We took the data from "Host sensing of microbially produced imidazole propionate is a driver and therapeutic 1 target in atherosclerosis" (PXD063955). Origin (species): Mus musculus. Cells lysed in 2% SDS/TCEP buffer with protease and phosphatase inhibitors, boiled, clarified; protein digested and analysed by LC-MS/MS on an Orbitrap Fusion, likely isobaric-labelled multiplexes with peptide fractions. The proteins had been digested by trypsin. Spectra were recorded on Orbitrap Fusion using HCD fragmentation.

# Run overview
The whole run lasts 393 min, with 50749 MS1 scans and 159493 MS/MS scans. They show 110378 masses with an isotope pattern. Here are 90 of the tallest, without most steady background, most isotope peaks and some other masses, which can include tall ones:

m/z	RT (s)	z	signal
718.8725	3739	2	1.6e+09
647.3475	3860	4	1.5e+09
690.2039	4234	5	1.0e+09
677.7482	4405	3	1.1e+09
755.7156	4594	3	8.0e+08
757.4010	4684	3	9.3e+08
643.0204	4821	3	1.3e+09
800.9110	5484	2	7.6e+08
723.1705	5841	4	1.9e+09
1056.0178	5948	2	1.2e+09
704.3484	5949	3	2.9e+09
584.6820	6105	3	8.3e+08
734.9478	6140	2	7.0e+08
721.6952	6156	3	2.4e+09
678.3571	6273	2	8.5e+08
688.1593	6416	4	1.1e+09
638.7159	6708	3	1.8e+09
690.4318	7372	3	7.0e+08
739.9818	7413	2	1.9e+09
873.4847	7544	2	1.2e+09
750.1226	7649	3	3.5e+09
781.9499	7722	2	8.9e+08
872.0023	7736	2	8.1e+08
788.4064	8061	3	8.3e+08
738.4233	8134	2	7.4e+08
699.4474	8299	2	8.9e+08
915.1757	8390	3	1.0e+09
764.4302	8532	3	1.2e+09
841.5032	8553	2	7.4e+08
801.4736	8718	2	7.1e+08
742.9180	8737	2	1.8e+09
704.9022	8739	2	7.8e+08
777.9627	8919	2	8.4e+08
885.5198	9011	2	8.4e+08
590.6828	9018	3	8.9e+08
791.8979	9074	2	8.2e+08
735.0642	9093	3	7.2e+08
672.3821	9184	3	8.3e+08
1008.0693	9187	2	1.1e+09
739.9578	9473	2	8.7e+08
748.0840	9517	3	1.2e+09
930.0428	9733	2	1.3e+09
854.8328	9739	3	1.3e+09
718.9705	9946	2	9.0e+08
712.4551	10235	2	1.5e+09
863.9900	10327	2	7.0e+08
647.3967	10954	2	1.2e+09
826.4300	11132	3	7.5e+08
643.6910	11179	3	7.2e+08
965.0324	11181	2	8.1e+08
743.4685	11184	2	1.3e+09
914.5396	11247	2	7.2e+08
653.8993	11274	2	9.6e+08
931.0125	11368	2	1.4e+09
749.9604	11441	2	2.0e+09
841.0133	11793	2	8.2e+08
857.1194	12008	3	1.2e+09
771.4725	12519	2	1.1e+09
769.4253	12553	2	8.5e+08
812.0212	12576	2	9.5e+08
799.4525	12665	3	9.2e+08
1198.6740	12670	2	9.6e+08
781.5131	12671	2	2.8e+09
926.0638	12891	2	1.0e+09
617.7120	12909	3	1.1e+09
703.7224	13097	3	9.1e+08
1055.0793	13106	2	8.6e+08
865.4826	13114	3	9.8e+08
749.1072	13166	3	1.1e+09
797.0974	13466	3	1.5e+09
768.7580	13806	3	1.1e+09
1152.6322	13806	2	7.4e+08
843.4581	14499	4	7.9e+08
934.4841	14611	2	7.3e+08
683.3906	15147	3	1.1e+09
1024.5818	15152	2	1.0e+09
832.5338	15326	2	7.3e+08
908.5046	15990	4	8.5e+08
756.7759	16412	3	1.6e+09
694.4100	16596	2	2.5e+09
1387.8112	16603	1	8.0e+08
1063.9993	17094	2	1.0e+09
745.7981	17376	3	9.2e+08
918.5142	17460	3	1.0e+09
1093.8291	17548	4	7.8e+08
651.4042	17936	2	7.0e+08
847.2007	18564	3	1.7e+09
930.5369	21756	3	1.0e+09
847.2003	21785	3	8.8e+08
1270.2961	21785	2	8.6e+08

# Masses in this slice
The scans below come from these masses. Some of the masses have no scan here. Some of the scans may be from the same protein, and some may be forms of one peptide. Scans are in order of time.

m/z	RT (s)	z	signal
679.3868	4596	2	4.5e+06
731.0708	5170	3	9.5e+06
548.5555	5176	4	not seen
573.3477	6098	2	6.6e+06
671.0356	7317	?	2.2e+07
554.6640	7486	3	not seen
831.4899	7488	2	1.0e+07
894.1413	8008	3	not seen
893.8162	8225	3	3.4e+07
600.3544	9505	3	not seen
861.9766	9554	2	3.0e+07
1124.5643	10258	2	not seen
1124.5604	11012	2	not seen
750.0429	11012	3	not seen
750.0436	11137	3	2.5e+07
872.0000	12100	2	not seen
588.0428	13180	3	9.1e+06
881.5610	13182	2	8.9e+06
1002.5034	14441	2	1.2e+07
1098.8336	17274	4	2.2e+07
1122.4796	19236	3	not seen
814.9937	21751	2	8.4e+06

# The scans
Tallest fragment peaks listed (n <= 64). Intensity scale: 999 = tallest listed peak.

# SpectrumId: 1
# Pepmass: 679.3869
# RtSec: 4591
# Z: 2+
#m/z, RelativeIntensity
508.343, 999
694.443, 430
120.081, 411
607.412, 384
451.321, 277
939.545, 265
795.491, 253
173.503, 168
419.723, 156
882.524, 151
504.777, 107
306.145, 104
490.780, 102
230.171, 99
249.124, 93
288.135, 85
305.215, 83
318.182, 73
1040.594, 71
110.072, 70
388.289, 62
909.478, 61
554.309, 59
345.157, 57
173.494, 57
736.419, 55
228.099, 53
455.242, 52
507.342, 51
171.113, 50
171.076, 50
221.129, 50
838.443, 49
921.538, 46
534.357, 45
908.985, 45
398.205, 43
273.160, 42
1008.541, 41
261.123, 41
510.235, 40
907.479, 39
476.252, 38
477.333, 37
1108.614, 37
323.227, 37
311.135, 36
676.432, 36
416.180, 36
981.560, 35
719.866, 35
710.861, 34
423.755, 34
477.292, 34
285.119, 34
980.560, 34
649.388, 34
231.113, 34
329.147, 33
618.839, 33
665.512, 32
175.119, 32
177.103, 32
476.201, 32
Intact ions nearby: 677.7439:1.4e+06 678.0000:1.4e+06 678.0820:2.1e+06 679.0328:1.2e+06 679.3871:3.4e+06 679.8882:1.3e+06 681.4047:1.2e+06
Peak identities:
y(2)	508.34
y(4)	694.44
imm. F	120.08
y(3)	607.41
y(1)	451.32
y(7)	939.55
y(5)	795.49
y(6)	882.52
internal-GFT	306.15
internal-FT	249.12
internal-GFT-H2O	288.14
whole tag	305.22
b(3)	318.18
y(8)	1040.59
b(2)	171.11
internal-FT-CO	221.13
y(7)-H2O	921.54
b(5)	476.25
y(4)-H2O	676.43
internal-FT-H2O	231.11
Best hit: LGFTGSTSVGK(+304.21), probability 99%

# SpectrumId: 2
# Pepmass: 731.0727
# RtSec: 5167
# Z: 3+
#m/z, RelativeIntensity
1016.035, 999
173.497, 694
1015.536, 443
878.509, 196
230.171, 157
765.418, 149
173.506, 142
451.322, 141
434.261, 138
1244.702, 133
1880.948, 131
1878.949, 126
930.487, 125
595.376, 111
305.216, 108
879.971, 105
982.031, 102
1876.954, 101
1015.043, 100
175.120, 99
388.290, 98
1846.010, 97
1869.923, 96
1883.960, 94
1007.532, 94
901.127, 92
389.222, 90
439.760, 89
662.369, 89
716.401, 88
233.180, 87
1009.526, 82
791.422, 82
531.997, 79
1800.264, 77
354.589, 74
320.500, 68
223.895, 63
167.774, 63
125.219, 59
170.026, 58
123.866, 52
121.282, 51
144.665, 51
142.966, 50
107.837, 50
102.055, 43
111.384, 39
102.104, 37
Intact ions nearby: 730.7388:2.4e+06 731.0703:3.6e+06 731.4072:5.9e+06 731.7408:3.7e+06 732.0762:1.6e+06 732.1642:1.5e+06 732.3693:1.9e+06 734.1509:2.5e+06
Peak identities:
y(5)	878.51
y(11)^2	765.42
y(1)	451.32
b(1)	434.26
y(9)	1244.70
b(5)-NH3	930.49
y(3)	595.38
whole tag	305.22
y(5)^2	439.76
b(3)	662.37
b(4)	791.42
imm. E	102.06
Best hit: (+304.21)-EVEERPAPTPWGSK(+304.21), probability 99%

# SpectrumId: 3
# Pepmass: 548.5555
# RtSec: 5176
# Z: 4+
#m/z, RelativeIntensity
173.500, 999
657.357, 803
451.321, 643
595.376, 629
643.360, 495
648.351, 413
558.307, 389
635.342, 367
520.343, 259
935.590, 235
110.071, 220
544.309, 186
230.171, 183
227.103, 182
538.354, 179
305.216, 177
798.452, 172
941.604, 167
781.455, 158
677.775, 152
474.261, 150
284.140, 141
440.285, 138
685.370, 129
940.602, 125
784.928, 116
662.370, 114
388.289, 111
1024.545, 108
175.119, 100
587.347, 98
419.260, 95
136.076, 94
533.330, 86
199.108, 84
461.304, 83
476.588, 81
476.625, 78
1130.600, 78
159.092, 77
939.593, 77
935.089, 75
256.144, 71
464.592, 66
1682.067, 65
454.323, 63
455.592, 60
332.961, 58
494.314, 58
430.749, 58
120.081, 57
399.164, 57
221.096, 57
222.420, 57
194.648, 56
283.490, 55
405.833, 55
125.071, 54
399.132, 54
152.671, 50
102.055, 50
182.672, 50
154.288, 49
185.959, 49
The same neutral mass as scan 2, at another charge and at about the same time. Shared peaks include that scan's b(3), y(1) and y(3).
Peak identities:
b(9)^2	657.36
y(1)	451.32
y(3)	595.38
b(9)-H2O^2	648.35
b(7)^2	558.31
y(2)-H2O	520.34
y(2)	538.35
whole tag	305.22
y(4)	781.46
b(5)^2	474.26
internal-PW	284.14
b(3)	662.37
b(2)	533.33
internal-PT	199.11
imm. W	159.09
internal-PW-CO	256.14
y(5)-H2O^2	430.75
imm. E	102.06
Best hit: (+304.21)-EVEERPAPTPWGSK(+304.21), probability 99%

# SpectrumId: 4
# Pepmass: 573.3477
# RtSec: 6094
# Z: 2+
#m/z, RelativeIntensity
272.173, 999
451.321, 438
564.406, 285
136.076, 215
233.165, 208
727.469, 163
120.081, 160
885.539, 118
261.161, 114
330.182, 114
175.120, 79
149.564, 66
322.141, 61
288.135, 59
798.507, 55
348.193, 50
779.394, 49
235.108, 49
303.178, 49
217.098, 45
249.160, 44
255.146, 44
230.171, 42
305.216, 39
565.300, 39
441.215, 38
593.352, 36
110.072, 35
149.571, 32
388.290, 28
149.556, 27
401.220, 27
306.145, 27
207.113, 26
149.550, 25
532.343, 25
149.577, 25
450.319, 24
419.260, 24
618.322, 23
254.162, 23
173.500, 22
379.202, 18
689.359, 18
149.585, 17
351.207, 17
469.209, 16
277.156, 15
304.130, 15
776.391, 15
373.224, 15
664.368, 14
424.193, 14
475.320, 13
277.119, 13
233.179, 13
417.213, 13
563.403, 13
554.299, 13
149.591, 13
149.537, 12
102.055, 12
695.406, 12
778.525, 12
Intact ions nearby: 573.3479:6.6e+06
Peak identities:
y(1)	451.32
y(2)	564.41
imm. Y	136.08
a(2)	233.17
y(3)	727.47
imm. F	120.08
y(5)	885.54
b(2)	261.16
b(3)-H2O	330.18
internal-SAY	322.14
internal-FSA-H2O	288.14
y(4)	798.51
b(3)	348.19
internal-FS	235.11
internal-FS-H2O	217.10
internal-YI-CO	249.16
whole tag	305.22
b(4)-H2O	401.22
internal-FSA	306.15
internal-FS-CO	207.11
internal-FSAY	469.21
internal-YI	277.16
internal-SAY-H2O	304.13
Best hit: IFSAYIK(+304.21), probability 98%

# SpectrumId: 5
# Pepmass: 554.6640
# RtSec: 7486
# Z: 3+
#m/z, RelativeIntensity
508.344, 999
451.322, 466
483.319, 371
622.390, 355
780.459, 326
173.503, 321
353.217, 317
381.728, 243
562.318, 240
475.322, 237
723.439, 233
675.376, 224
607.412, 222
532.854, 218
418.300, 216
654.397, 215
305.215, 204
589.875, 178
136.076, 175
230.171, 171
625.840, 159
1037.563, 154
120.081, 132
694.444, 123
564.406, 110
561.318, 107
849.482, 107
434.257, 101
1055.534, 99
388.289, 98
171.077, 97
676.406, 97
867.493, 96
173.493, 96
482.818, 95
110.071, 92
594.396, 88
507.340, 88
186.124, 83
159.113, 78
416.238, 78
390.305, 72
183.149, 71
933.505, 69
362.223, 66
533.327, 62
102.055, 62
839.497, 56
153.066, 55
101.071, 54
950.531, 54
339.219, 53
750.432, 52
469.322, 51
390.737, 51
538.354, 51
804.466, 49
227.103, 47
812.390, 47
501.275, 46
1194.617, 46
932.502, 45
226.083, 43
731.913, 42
Against scan 1, the neutral mass is about 304.21 Da heavier. Recurring here: that scan's y(1), y(2), y(3) and y(4). Moved by the same mass: scan 1's b(2) to 475.32, b(3) to 622.39, b(5) to 780.46.
Peak identities:
y(2)	508.34
y(1)	451.32
b(3)	622.39
b(5)	780.46
b(2)	475.32
b(4)	723.44
y(3)	607.41
b(1)	418.30
whole tag	305.22
b(8)-H2O	1037.56
imm. F	120.08
y(4)	694.44
b(6)-H2O	849.48
b(6)	867.49
a(3)	594.40
a(1)	390.31
a(6)	839.50
b(7)-H2O	950.53
Best hit: (+304.21)-LGFTGSTSVGK(+304.21), probability 99%

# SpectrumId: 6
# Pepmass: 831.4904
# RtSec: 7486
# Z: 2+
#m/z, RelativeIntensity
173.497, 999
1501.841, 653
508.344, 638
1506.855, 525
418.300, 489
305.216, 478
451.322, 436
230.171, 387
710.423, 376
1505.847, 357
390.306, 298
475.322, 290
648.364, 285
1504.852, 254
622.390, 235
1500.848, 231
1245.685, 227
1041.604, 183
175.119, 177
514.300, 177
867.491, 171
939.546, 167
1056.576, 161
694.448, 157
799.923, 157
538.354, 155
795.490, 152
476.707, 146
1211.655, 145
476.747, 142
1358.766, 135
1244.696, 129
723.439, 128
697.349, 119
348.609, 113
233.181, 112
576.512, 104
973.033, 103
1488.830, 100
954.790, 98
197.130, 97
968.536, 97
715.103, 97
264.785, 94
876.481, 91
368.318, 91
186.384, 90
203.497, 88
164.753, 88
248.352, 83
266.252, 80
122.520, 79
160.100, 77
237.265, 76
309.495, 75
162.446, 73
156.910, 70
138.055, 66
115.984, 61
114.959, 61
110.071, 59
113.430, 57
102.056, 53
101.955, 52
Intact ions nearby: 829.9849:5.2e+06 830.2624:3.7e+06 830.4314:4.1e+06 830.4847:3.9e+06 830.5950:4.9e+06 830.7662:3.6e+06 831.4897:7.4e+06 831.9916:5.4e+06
Same neutral mass as scan 5, in a different charge state and at about the same time. Recurring here: that scan's b(1), b(2), b(3), b(4), b(6), y(1), y(2) and y(4).
Peak identities:
y(2)	508.34
b(1)	418.30
whole tag	305.22
y(1)	451.32
a(1)	390.31
b(2)	475.32
b(3)	622.39
b(6)	867.49
y(7)	939.55
y(4)	694.45
y(5)	795.49
b(10)	1211.66
y(10)	1244.70
b(4)	723.44
b(7)	968.54
Best hit: (+304.21)-LGFTGSTSVGK(+304.21), probability 99%

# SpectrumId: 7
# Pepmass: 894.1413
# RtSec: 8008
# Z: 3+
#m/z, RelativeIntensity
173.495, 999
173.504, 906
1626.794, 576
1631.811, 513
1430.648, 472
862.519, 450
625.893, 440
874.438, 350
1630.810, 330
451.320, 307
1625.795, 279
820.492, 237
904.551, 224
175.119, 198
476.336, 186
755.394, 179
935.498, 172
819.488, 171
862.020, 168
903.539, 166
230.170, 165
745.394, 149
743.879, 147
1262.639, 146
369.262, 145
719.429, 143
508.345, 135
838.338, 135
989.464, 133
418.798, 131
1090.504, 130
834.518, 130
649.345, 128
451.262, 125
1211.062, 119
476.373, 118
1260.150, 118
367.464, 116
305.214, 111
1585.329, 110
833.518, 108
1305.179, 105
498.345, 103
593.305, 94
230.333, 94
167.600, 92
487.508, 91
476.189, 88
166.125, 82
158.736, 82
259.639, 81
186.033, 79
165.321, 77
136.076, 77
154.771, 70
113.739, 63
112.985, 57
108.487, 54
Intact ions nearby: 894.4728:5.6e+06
Peak identities:
y(13)	1430.65
b(5)^2	625.89
y(8)	874.44
y(1)	175.12
y(7)	745.39
b(1)^2	369.26
y(9)	989.46
b(2)^2	418.80
y(10)	1090.50
whole tag	305.21
Best hit: (+304.21)-K(+304.21)VWLDPNETN(+0.98)EIANANSR, probability 90%

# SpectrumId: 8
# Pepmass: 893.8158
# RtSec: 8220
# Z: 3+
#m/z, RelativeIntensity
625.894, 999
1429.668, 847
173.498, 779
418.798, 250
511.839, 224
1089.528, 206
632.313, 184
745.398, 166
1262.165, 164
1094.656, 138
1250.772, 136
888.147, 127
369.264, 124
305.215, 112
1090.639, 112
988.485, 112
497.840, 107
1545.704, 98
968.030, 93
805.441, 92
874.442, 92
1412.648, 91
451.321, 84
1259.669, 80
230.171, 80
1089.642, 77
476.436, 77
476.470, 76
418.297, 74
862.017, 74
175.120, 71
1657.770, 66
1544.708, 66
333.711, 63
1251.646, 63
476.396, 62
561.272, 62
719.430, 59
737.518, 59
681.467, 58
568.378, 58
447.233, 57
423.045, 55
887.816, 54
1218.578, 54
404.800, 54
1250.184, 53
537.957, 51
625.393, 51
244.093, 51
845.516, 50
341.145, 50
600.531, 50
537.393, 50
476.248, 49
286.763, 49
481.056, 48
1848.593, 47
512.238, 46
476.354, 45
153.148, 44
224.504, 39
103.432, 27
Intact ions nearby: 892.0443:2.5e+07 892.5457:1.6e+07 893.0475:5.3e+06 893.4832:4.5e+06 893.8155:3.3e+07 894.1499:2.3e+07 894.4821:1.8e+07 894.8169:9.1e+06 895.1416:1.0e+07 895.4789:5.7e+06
Against scan 7, the neutral mass is about 0.98 Da lighter. Shared peaks include that scan's b(1)^2, b(2)^2, b(5)^2, y(1), y(7) and y(8). Moved by the same mass: that scan's y(9) to 988.49, y(10) to 1089.53, y(13) to 1429.67.
Peak identities:
b(5)^2	625.89
y(13)	1429.67
b(2)^2	418.80
b(3)^2	511.84
y(10)	1089.53
y(6)	632.31
y(7)	745.40
b(5)	1250.77
precursor-NH3^3	888.15
b(1)^2	369.26
whole tag	305.22
y(9)	988.49
y(14)+i	1545.70
b(11)^2	968.03
y(8)	874.44
y(13)-NH3	1412.65
y(1)	175.12
y(15)	1657.77
y(14)	1544.71
y(5)	561.27
b(1)	737.52
b(4)^2	568.38
y(4)	447.23
precursor-H2O^3	887.82
y(11)	1218.58
internal-NE	244.09
internal-PNE	341.15
Best hit: (+304.21)-K(+304.21)VWLDPNETNEIANANSR, probability 99%

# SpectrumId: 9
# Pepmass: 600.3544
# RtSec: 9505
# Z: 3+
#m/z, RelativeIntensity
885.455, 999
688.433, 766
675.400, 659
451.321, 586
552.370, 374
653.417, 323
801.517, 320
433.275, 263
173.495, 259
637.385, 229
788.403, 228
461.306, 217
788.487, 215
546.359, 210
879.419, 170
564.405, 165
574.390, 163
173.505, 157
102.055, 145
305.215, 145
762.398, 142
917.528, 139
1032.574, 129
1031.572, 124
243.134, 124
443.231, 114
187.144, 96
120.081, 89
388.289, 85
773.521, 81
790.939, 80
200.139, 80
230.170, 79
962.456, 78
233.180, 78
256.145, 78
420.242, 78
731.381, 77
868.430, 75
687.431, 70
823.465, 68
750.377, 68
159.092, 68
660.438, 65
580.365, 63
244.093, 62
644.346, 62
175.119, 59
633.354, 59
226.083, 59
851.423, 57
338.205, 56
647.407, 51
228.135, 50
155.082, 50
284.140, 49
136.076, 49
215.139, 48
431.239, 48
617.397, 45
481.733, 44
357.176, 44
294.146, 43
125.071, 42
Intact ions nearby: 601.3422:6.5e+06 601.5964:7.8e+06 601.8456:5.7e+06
Peak identities:
y(10)	885.46
b(4)	688.43
b(5)	801.52
y(9)	788.40
b(2)	461.31
b(3)	574.39
whole tag	305.22
y(10)^2	443.23
a(5)	773.52
y(8)	731.38
y(10)-NH3	868.43
a(4)	660.44
y(7)	644.35
y(1)	175.12
internal-GVA	228.14
y(4)	431.24
Best hit: (+304.21)-GVINIIPGSGGVAGQR, probability 99%
Likely also present: (+304.21)-QLELENLTTK(+304.21) (3+, m/z 599.69): y(1) 451.32, b(2) 546.36, y(2) 552.37, y(3) 653.42, b(3) 675.40, b(4) 788.49, b(5) 917.53, b(6) 1031.57

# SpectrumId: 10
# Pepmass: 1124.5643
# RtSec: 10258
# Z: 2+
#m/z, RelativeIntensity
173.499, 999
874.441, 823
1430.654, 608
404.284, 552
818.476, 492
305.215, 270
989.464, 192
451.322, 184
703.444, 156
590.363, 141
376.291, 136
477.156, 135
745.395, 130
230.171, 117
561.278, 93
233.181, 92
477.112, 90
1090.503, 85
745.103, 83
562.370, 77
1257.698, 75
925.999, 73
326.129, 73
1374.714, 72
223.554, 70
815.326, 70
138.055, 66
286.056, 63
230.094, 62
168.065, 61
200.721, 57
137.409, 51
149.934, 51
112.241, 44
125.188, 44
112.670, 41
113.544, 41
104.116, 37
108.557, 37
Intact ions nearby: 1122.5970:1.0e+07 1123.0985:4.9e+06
Compared with scan 7, the neutral mass is about 432.29 Da lighter. Shared peaks include scan 7's y(7), y(8), y(9), y(10) and y(13).
Peak identities:
y(8)	874.44
y(13)	1430.65
b(1)	404.28
b(4)	818.48
whole tag	305.22
y(9)	989.46
b(3)	703.44
b(2)	590.36
a(1)	376.29
y(7)	745.40
y(5)	561.28
y(10)	1090.50
a(2)	562.37
Best hit: (+304.21)-VWLDPNETN(+0.98)EIANANSR, probability 99%

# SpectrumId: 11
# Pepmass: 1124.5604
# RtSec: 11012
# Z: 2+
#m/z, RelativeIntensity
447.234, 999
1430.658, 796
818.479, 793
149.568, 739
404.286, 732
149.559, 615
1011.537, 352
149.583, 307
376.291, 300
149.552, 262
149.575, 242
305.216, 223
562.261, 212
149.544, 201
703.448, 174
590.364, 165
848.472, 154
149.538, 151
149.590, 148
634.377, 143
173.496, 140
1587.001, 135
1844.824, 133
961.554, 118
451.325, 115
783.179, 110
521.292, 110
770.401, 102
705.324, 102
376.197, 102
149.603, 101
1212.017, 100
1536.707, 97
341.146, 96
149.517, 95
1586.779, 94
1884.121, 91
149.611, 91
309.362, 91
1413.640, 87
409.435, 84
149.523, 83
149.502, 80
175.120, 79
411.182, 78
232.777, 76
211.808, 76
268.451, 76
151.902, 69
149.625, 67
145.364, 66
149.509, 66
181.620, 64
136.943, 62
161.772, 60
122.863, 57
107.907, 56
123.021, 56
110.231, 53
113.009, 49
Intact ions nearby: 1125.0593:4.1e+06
The same precursor as scan 10, but 13 min later. A modification may sit on another residue here, which would move the fragments between the two sites. Recurring here: scan 10's b(1), b(2), b(3), b(4) and y(13).
Peak identities:
y(4)	447.23
y(13)	1430.66
b(4)	818.48
b(1)	404.29
a(1)	376.29
whole tag	305.22
y(5)	562.26
b(3)	703.45
b(2)	590.36
y(3)	376.20
internal-PNE	341.15
y(13)-NH3	1413.64
y(1)	175.12
Best hit: (+304.21)-VWLDPNETNEIAN(+0.98)ANSR, probability 98%

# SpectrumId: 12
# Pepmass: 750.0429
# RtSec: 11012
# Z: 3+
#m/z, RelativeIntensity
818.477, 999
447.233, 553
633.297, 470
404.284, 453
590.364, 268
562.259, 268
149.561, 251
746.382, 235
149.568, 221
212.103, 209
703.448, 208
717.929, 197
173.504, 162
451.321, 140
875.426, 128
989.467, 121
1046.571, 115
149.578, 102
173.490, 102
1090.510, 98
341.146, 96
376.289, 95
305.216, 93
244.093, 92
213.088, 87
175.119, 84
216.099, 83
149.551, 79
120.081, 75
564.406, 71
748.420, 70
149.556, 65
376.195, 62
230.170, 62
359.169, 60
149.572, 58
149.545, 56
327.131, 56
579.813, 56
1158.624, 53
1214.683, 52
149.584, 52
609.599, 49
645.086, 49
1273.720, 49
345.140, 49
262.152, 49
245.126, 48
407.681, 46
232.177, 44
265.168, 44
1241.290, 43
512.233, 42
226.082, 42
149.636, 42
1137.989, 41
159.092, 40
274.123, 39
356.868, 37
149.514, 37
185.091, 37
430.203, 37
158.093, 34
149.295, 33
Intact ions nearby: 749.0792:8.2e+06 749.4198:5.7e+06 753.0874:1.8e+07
Same neutral mass as scan 11, in a different charge state and at about the same time. Shared peaks include that scan's b(1), b(2), b(3), b(4), y(1), y(3), y(4) and y(5).
Peak identities:
b(4)	818.48
y(4)	447.23
y(6)	633.30
b(1)	404.28
b(2)	590.36
y(5)	562.26
y(7)	746.38
internal-PN	212.10
b(3)	703.45
y(8)	875.43
y(9)	989.47
y(10)	1090.51
internal-PNE	341.15
a(1)	376.29
whole tag	305.22
internal-NE	244.09
internal-DP	213.09
y(1)	175.12
internal-TN	216.10
y(3)	376.20
y(3)-NH3	359.17
internal-DPN	327.13
b(7)	1158.62
internal-NET	345.14
y(2)	262.15
y(2)-NH3	245.13
internal-NE-H2O	226.08
imm. W	159.09
internal-DP-CO	185.09
y(4)-NH3	430.20
y(1)-NH3	158.09
Best hit: (+304.21)-VWLDPNETNEIAN(+0.98)ANSR, probability 99%

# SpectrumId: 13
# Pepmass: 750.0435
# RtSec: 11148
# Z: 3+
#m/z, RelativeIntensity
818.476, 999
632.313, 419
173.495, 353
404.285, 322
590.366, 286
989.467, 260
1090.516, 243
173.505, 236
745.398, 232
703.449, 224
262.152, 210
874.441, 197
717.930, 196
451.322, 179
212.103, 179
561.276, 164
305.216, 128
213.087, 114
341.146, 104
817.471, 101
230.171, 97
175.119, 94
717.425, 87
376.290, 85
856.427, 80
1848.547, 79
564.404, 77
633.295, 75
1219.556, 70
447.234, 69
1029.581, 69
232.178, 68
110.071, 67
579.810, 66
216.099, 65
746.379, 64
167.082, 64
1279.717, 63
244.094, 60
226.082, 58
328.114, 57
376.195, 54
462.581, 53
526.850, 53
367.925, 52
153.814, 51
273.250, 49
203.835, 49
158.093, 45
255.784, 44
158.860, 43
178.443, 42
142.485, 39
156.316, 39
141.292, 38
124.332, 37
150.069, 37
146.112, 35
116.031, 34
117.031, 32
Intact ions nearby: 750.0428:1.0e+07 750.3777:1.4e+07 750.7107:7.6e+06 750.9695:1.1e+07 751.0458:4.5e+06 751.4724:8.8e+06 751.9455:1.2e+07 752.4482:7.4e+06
Same precursor as scan 12, but 2 min later. A modification may sit on another residue here, which would move the fragments between the two sites. The peaks in common include that scan's b(3), b(4), y(1), y(2), y(3), y(4), y(9) and y(10).
Peak identities:
b(4)	818.48
y(6)	632.31
b(1)	404.29
b(2)	590.37
y(9)	989.47
y(10)	1090.52
y(7)	745.40
b(3)	703.45
y(2)	262.15
y(8)	874.44
internal-PN	212.10
y(5)	561.28
whole tag	305.22
internal-DP	213.09
internal-PNE	341.15
y(1)	175.12
a(1)	376.29
y(8)-H2O	856.43
y(11)	1219.56
y(4)	447.23
b(6)	1029.58
internal-NE-CO	216.10
internal-NE	244.09
internal-NE-H2O	226.08
y(3)	376.20
y(1)-NH3	158.09
Best hit: (+304.21)-VWLDPNETN(+0.98)EIANANSR, probability 99%

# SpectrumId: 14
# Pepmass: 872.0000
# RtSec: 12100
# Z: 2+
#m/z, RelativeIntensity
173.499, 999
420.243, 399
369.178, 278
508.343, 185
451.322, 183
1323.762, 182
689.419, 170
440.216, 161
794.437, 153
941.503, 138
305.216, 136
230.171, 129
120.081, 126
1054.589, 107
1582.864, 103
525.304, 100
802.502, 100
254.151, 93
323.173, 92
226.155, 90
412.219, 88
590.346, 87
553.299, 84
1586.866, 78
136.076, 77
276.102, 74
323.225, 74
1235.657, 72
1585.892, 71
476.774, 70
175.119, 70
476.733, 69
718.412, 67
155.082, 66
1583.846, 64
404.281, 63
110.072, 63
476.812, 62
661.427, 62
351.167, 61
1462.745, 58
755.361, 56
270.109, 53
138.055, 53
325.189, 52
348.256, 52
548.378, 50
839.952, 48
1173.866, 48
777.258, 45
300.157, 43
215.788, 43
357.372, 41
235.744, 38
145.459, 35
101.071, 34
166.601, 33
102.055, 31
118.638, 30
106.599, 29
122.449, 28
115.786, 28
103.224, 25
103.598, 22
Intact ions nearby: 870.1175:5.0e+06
Peak identities:
b(1)	420.24
y(2)	508.34
y(1)	451.32
y(10)	1323.76
b(4)	689.42
y(5)	794.44
y(6)	941.50
whole tag	305.22
imm. F	120.08
y(7)	1054.59
b(5)	802.50
b(3)	590.35
b(9)	1235.66
a(4)	661.43
Best hit: (+304.21)-N(+0.98)GLVLFGNDGK(+304.21), probability 99%

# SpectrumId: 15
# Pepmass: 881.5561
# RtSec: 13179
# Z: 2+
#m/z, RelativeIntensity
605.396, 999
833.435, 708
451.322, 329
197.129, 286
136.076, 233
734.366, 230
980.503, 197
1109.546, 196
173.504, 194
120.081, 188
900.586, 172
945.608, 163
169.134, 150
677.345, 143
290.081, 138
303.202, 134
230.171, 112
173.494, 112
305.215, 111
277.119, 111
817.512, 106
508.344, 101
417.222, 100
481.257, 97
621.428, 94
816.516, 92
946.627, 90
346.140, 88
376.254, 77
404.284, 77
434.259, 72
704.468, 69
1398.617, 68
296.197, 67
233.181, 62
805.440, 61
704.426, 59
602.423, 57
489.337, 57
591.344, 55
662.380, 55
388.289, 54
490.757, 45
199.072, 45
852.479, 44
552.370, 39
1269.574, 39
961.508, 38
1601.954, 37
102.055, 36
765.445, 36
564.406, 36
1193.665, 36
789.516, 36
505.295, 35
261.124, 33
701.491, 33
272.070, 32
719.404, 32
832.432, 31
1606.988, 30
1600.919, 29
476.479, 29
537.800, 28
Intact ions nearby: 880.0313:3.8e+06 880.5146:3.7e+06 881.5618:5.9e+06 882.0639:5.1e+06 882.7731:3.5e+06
Peak identities:
y(1)	451.32
y(6)	945.61
whole tag	305.22
b(5)	817.51
y(3)	621.43
b(1)	404.28
b(4)	704.43
y(2)	564.41
a(5)	789.52
Best hit: (+304.21)-VSVNLPNIGIK(+304.21), probability 90%

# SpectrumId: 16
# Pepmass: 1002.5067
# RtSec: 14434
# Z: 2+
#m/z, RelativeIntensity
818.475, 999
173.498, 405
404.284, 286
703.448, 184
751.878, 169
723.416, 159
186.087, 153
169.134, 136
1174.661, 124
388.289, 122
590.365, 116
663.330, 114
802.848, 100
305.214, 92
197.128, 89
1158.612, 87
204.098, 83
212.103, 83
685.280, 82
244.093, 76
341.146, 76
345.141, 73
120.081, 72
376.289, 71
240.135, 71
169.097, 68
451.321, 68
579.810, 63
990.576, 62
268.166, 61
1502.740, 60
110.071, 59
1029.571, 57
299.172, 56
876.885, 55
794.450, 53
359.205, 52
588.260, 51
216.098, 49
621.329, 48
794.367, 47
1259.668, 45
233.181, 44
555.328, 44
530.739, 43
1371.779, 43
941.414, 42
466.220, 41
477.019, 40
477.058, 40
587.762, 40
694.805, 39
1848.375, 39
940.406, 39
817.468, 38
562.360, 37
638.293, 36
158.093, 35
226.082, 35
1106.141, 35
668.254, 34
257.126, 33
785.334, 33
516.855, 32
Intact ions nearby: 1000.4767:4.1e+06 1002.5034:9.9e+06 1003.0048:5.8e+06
Against scan 11, the neutral mass is about 244.11 Da lighter. The peaks in common include scan 11's b(1), b(2), b(3) and b(4).
Peak identities:
b(4)	818.48
b(1)	404.28
b(3)	703.45
y(2)-H2O	186.09
b(2)	590.37
whole tag	305.21
b(7)	1158.61
y(2)	204.10
internal-PNETNE	685.28
internal-PNE	341.15
internal-NET	345.14
a(1)	376.29
b(10)	1502.74
b(6)	1029.57
internal-IAN	299.17
b(8)	1259.67
internal-ANA	257.13
Best hit: (+304.21)-VWLDPNETNEIANAN, probability 99%

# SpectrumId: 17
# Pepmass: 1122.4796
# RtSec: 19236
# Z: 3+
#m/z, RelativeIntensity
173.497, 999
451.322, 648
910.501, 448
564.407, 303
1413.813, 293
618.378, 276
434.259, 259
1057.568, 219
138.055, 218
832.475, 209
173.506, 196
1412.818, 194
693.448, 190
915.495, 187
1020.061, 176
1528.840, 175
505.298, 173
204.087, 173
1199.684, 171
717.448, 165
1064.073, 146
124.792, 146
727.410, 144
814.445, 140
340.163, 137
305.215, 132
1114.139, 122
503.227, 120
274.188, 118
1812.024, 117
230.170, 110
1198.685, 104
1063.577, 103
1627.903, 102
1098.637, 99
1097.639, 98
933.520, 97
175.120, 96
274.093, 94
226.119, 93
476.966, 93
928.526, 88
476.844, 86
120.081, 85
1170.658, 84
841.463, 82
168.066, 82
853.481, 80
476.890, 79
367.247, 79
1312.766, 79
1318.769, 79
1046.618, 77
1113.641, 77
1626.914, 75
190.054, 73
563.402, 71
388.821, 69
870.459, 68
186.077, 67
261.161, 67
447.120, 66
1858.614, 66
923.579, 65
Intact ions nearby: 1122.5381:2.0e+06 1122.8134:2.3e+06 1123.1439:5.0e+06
Peak identities: nothing assigned
Best hit: no confident match
Part of the spectrum fits: (+304.21)-EALVDTLTGILSPVQEVR (2+, m/z 1122.64): y(1) 175.12, y(2) 274.19, b(2) 505.30, b(3) 618.38, b(4) 717.45, y(6) 727.41, y(7) 814.45, b(5) 832.48, b(6) 933.52, y(11) 1198.69, y(13) 1412.82, y(15) 1626.91

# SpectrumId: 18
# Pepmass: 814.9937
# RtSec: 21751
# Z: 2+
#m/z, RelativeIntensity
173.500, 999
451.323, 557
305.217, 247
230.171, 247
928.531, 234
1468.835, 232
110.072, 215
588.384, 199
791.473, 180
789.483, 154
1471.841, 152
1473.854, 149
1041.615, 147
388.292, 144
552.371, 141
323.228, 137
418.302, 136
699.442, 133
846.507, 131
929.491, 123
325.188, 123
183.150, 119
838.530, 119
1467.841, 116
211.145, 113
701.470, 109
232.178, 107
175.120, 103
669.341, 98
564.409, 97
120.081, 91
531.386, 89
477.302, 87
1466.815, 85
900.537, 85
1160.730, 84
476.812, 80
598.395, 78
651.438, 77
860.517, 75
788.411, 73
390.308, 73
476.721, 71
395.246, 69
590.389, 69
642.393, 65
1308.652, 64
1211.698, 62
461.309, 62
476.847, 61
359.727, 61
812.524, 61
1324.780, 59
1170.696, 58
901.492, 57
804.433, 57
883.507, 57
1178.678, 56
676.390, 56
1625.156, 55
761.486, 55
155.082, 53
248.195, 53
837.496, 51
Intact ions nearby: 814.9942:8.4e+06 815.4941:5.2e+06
Peak identities:
y(1)	451.32
whole tag	305.22
b(5)	928.53
imm. H	110.07
y(2)	588.38
b(4)	791.47
b(6)	1041.62
b(1)	418.30
y(4)	838.53
y(3)	701.47
b(2)	531.39
a(5)	900.54
a(1)	390.31
y(7)	1211.70
b(7)	1178.68
Best hit: (+304.21)-ILMEHIHK(+304.21), probability 99%

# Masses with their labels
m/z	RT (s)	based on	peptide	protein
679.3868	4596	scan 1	LGFTGSTSVGK(+304.21)	Aldh1l2
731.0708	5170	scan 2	(+304.21)-EVEERPAPTPWGSK(+304.21)	Arpc1b
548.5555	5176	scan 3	(+304.21)-EVEERPAPTPWGSK(+304.21)	Arpc1b
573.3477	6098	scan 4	IFSAYIK(+304.21)	Arpc1b
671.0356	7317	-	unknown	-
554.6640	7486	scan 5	(+304.21)-LGFTGSTSVGK(+304.21)	Aldh1l2
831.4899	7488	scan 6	(+304.21)-LGFTGSTSVGK(+304.21)	Aldh1l2
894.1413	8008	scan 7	(+304.21)-K(+304.21)VWLDPNETN(+0.98)EIANANSR	Rpl19
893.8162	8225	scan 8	(+304.21)-K(+304.21)VWLDPNETNEIANANSR	Rpl19
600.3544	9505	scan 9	(+304.21)-GVINIIPGSGGVAGQR	Aldh1l2
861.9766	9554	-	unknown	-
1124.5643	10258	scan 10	(+304.21)-VWLDPNETN(+0.98)EIANANSR	Rpl19
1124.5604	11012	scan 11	(+304.21)-VWLDPNETNEIAN(+0.98)ANSR	Rpl19
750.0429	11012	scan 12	(+304.21)-VWLDPNETNEIAN(+0.98)ANSR	Rpl19
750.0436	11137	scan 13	(+304.21)-VWLDPNETN(+0.98)EIANANSR	Rpl19
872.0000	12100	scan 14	(+304.21)-N(+0.98)GLVLFGNDGK(+304.21)	Aldh1l2
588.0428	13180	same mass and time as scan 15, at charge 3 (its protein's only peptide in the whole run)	(+304.21)-VSVNLPNIGIK(+304.21)	Mvk (rests on one peptide)
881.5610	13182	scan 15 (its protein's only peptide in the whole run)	(+304.21)-VSVNLPNIGIK(+304.21)	Mvk (rests on one peptide)
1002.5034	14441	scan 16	(+304.21)-VWLDPNETNEIANAN	Rpl19
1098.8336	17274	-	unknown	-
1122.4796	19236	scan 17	unknown	-
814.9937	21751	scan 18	(+304.21)-ILMEHIHK(+304.21)	Rpl19

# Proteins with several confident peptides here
- Scans 1, 5, 6, 9 and 14: 3 peptides of Mitochondrial 10-formyltetrahydrofolate dehydrogenase (Aldh1l2, Q8K009). These scans cover residues 296-306, 642-657 and 667-677 of its 923 residues.
- Scans 2, 3 and 4: 2 peptides of Actin-related protein 2/3 complex subunit 1B (Arpc1b, Q9WV32). These scans cover residues 168-188 of its 372 residues.
- Scans 7, 8, 10, 11, 12, 13, 16 and 18: 4 peptides of Large ribosomal subunit protein eL19 (Rpl19, P84099). These scans cover residues 21-38 and 137-144 of its 196 residues.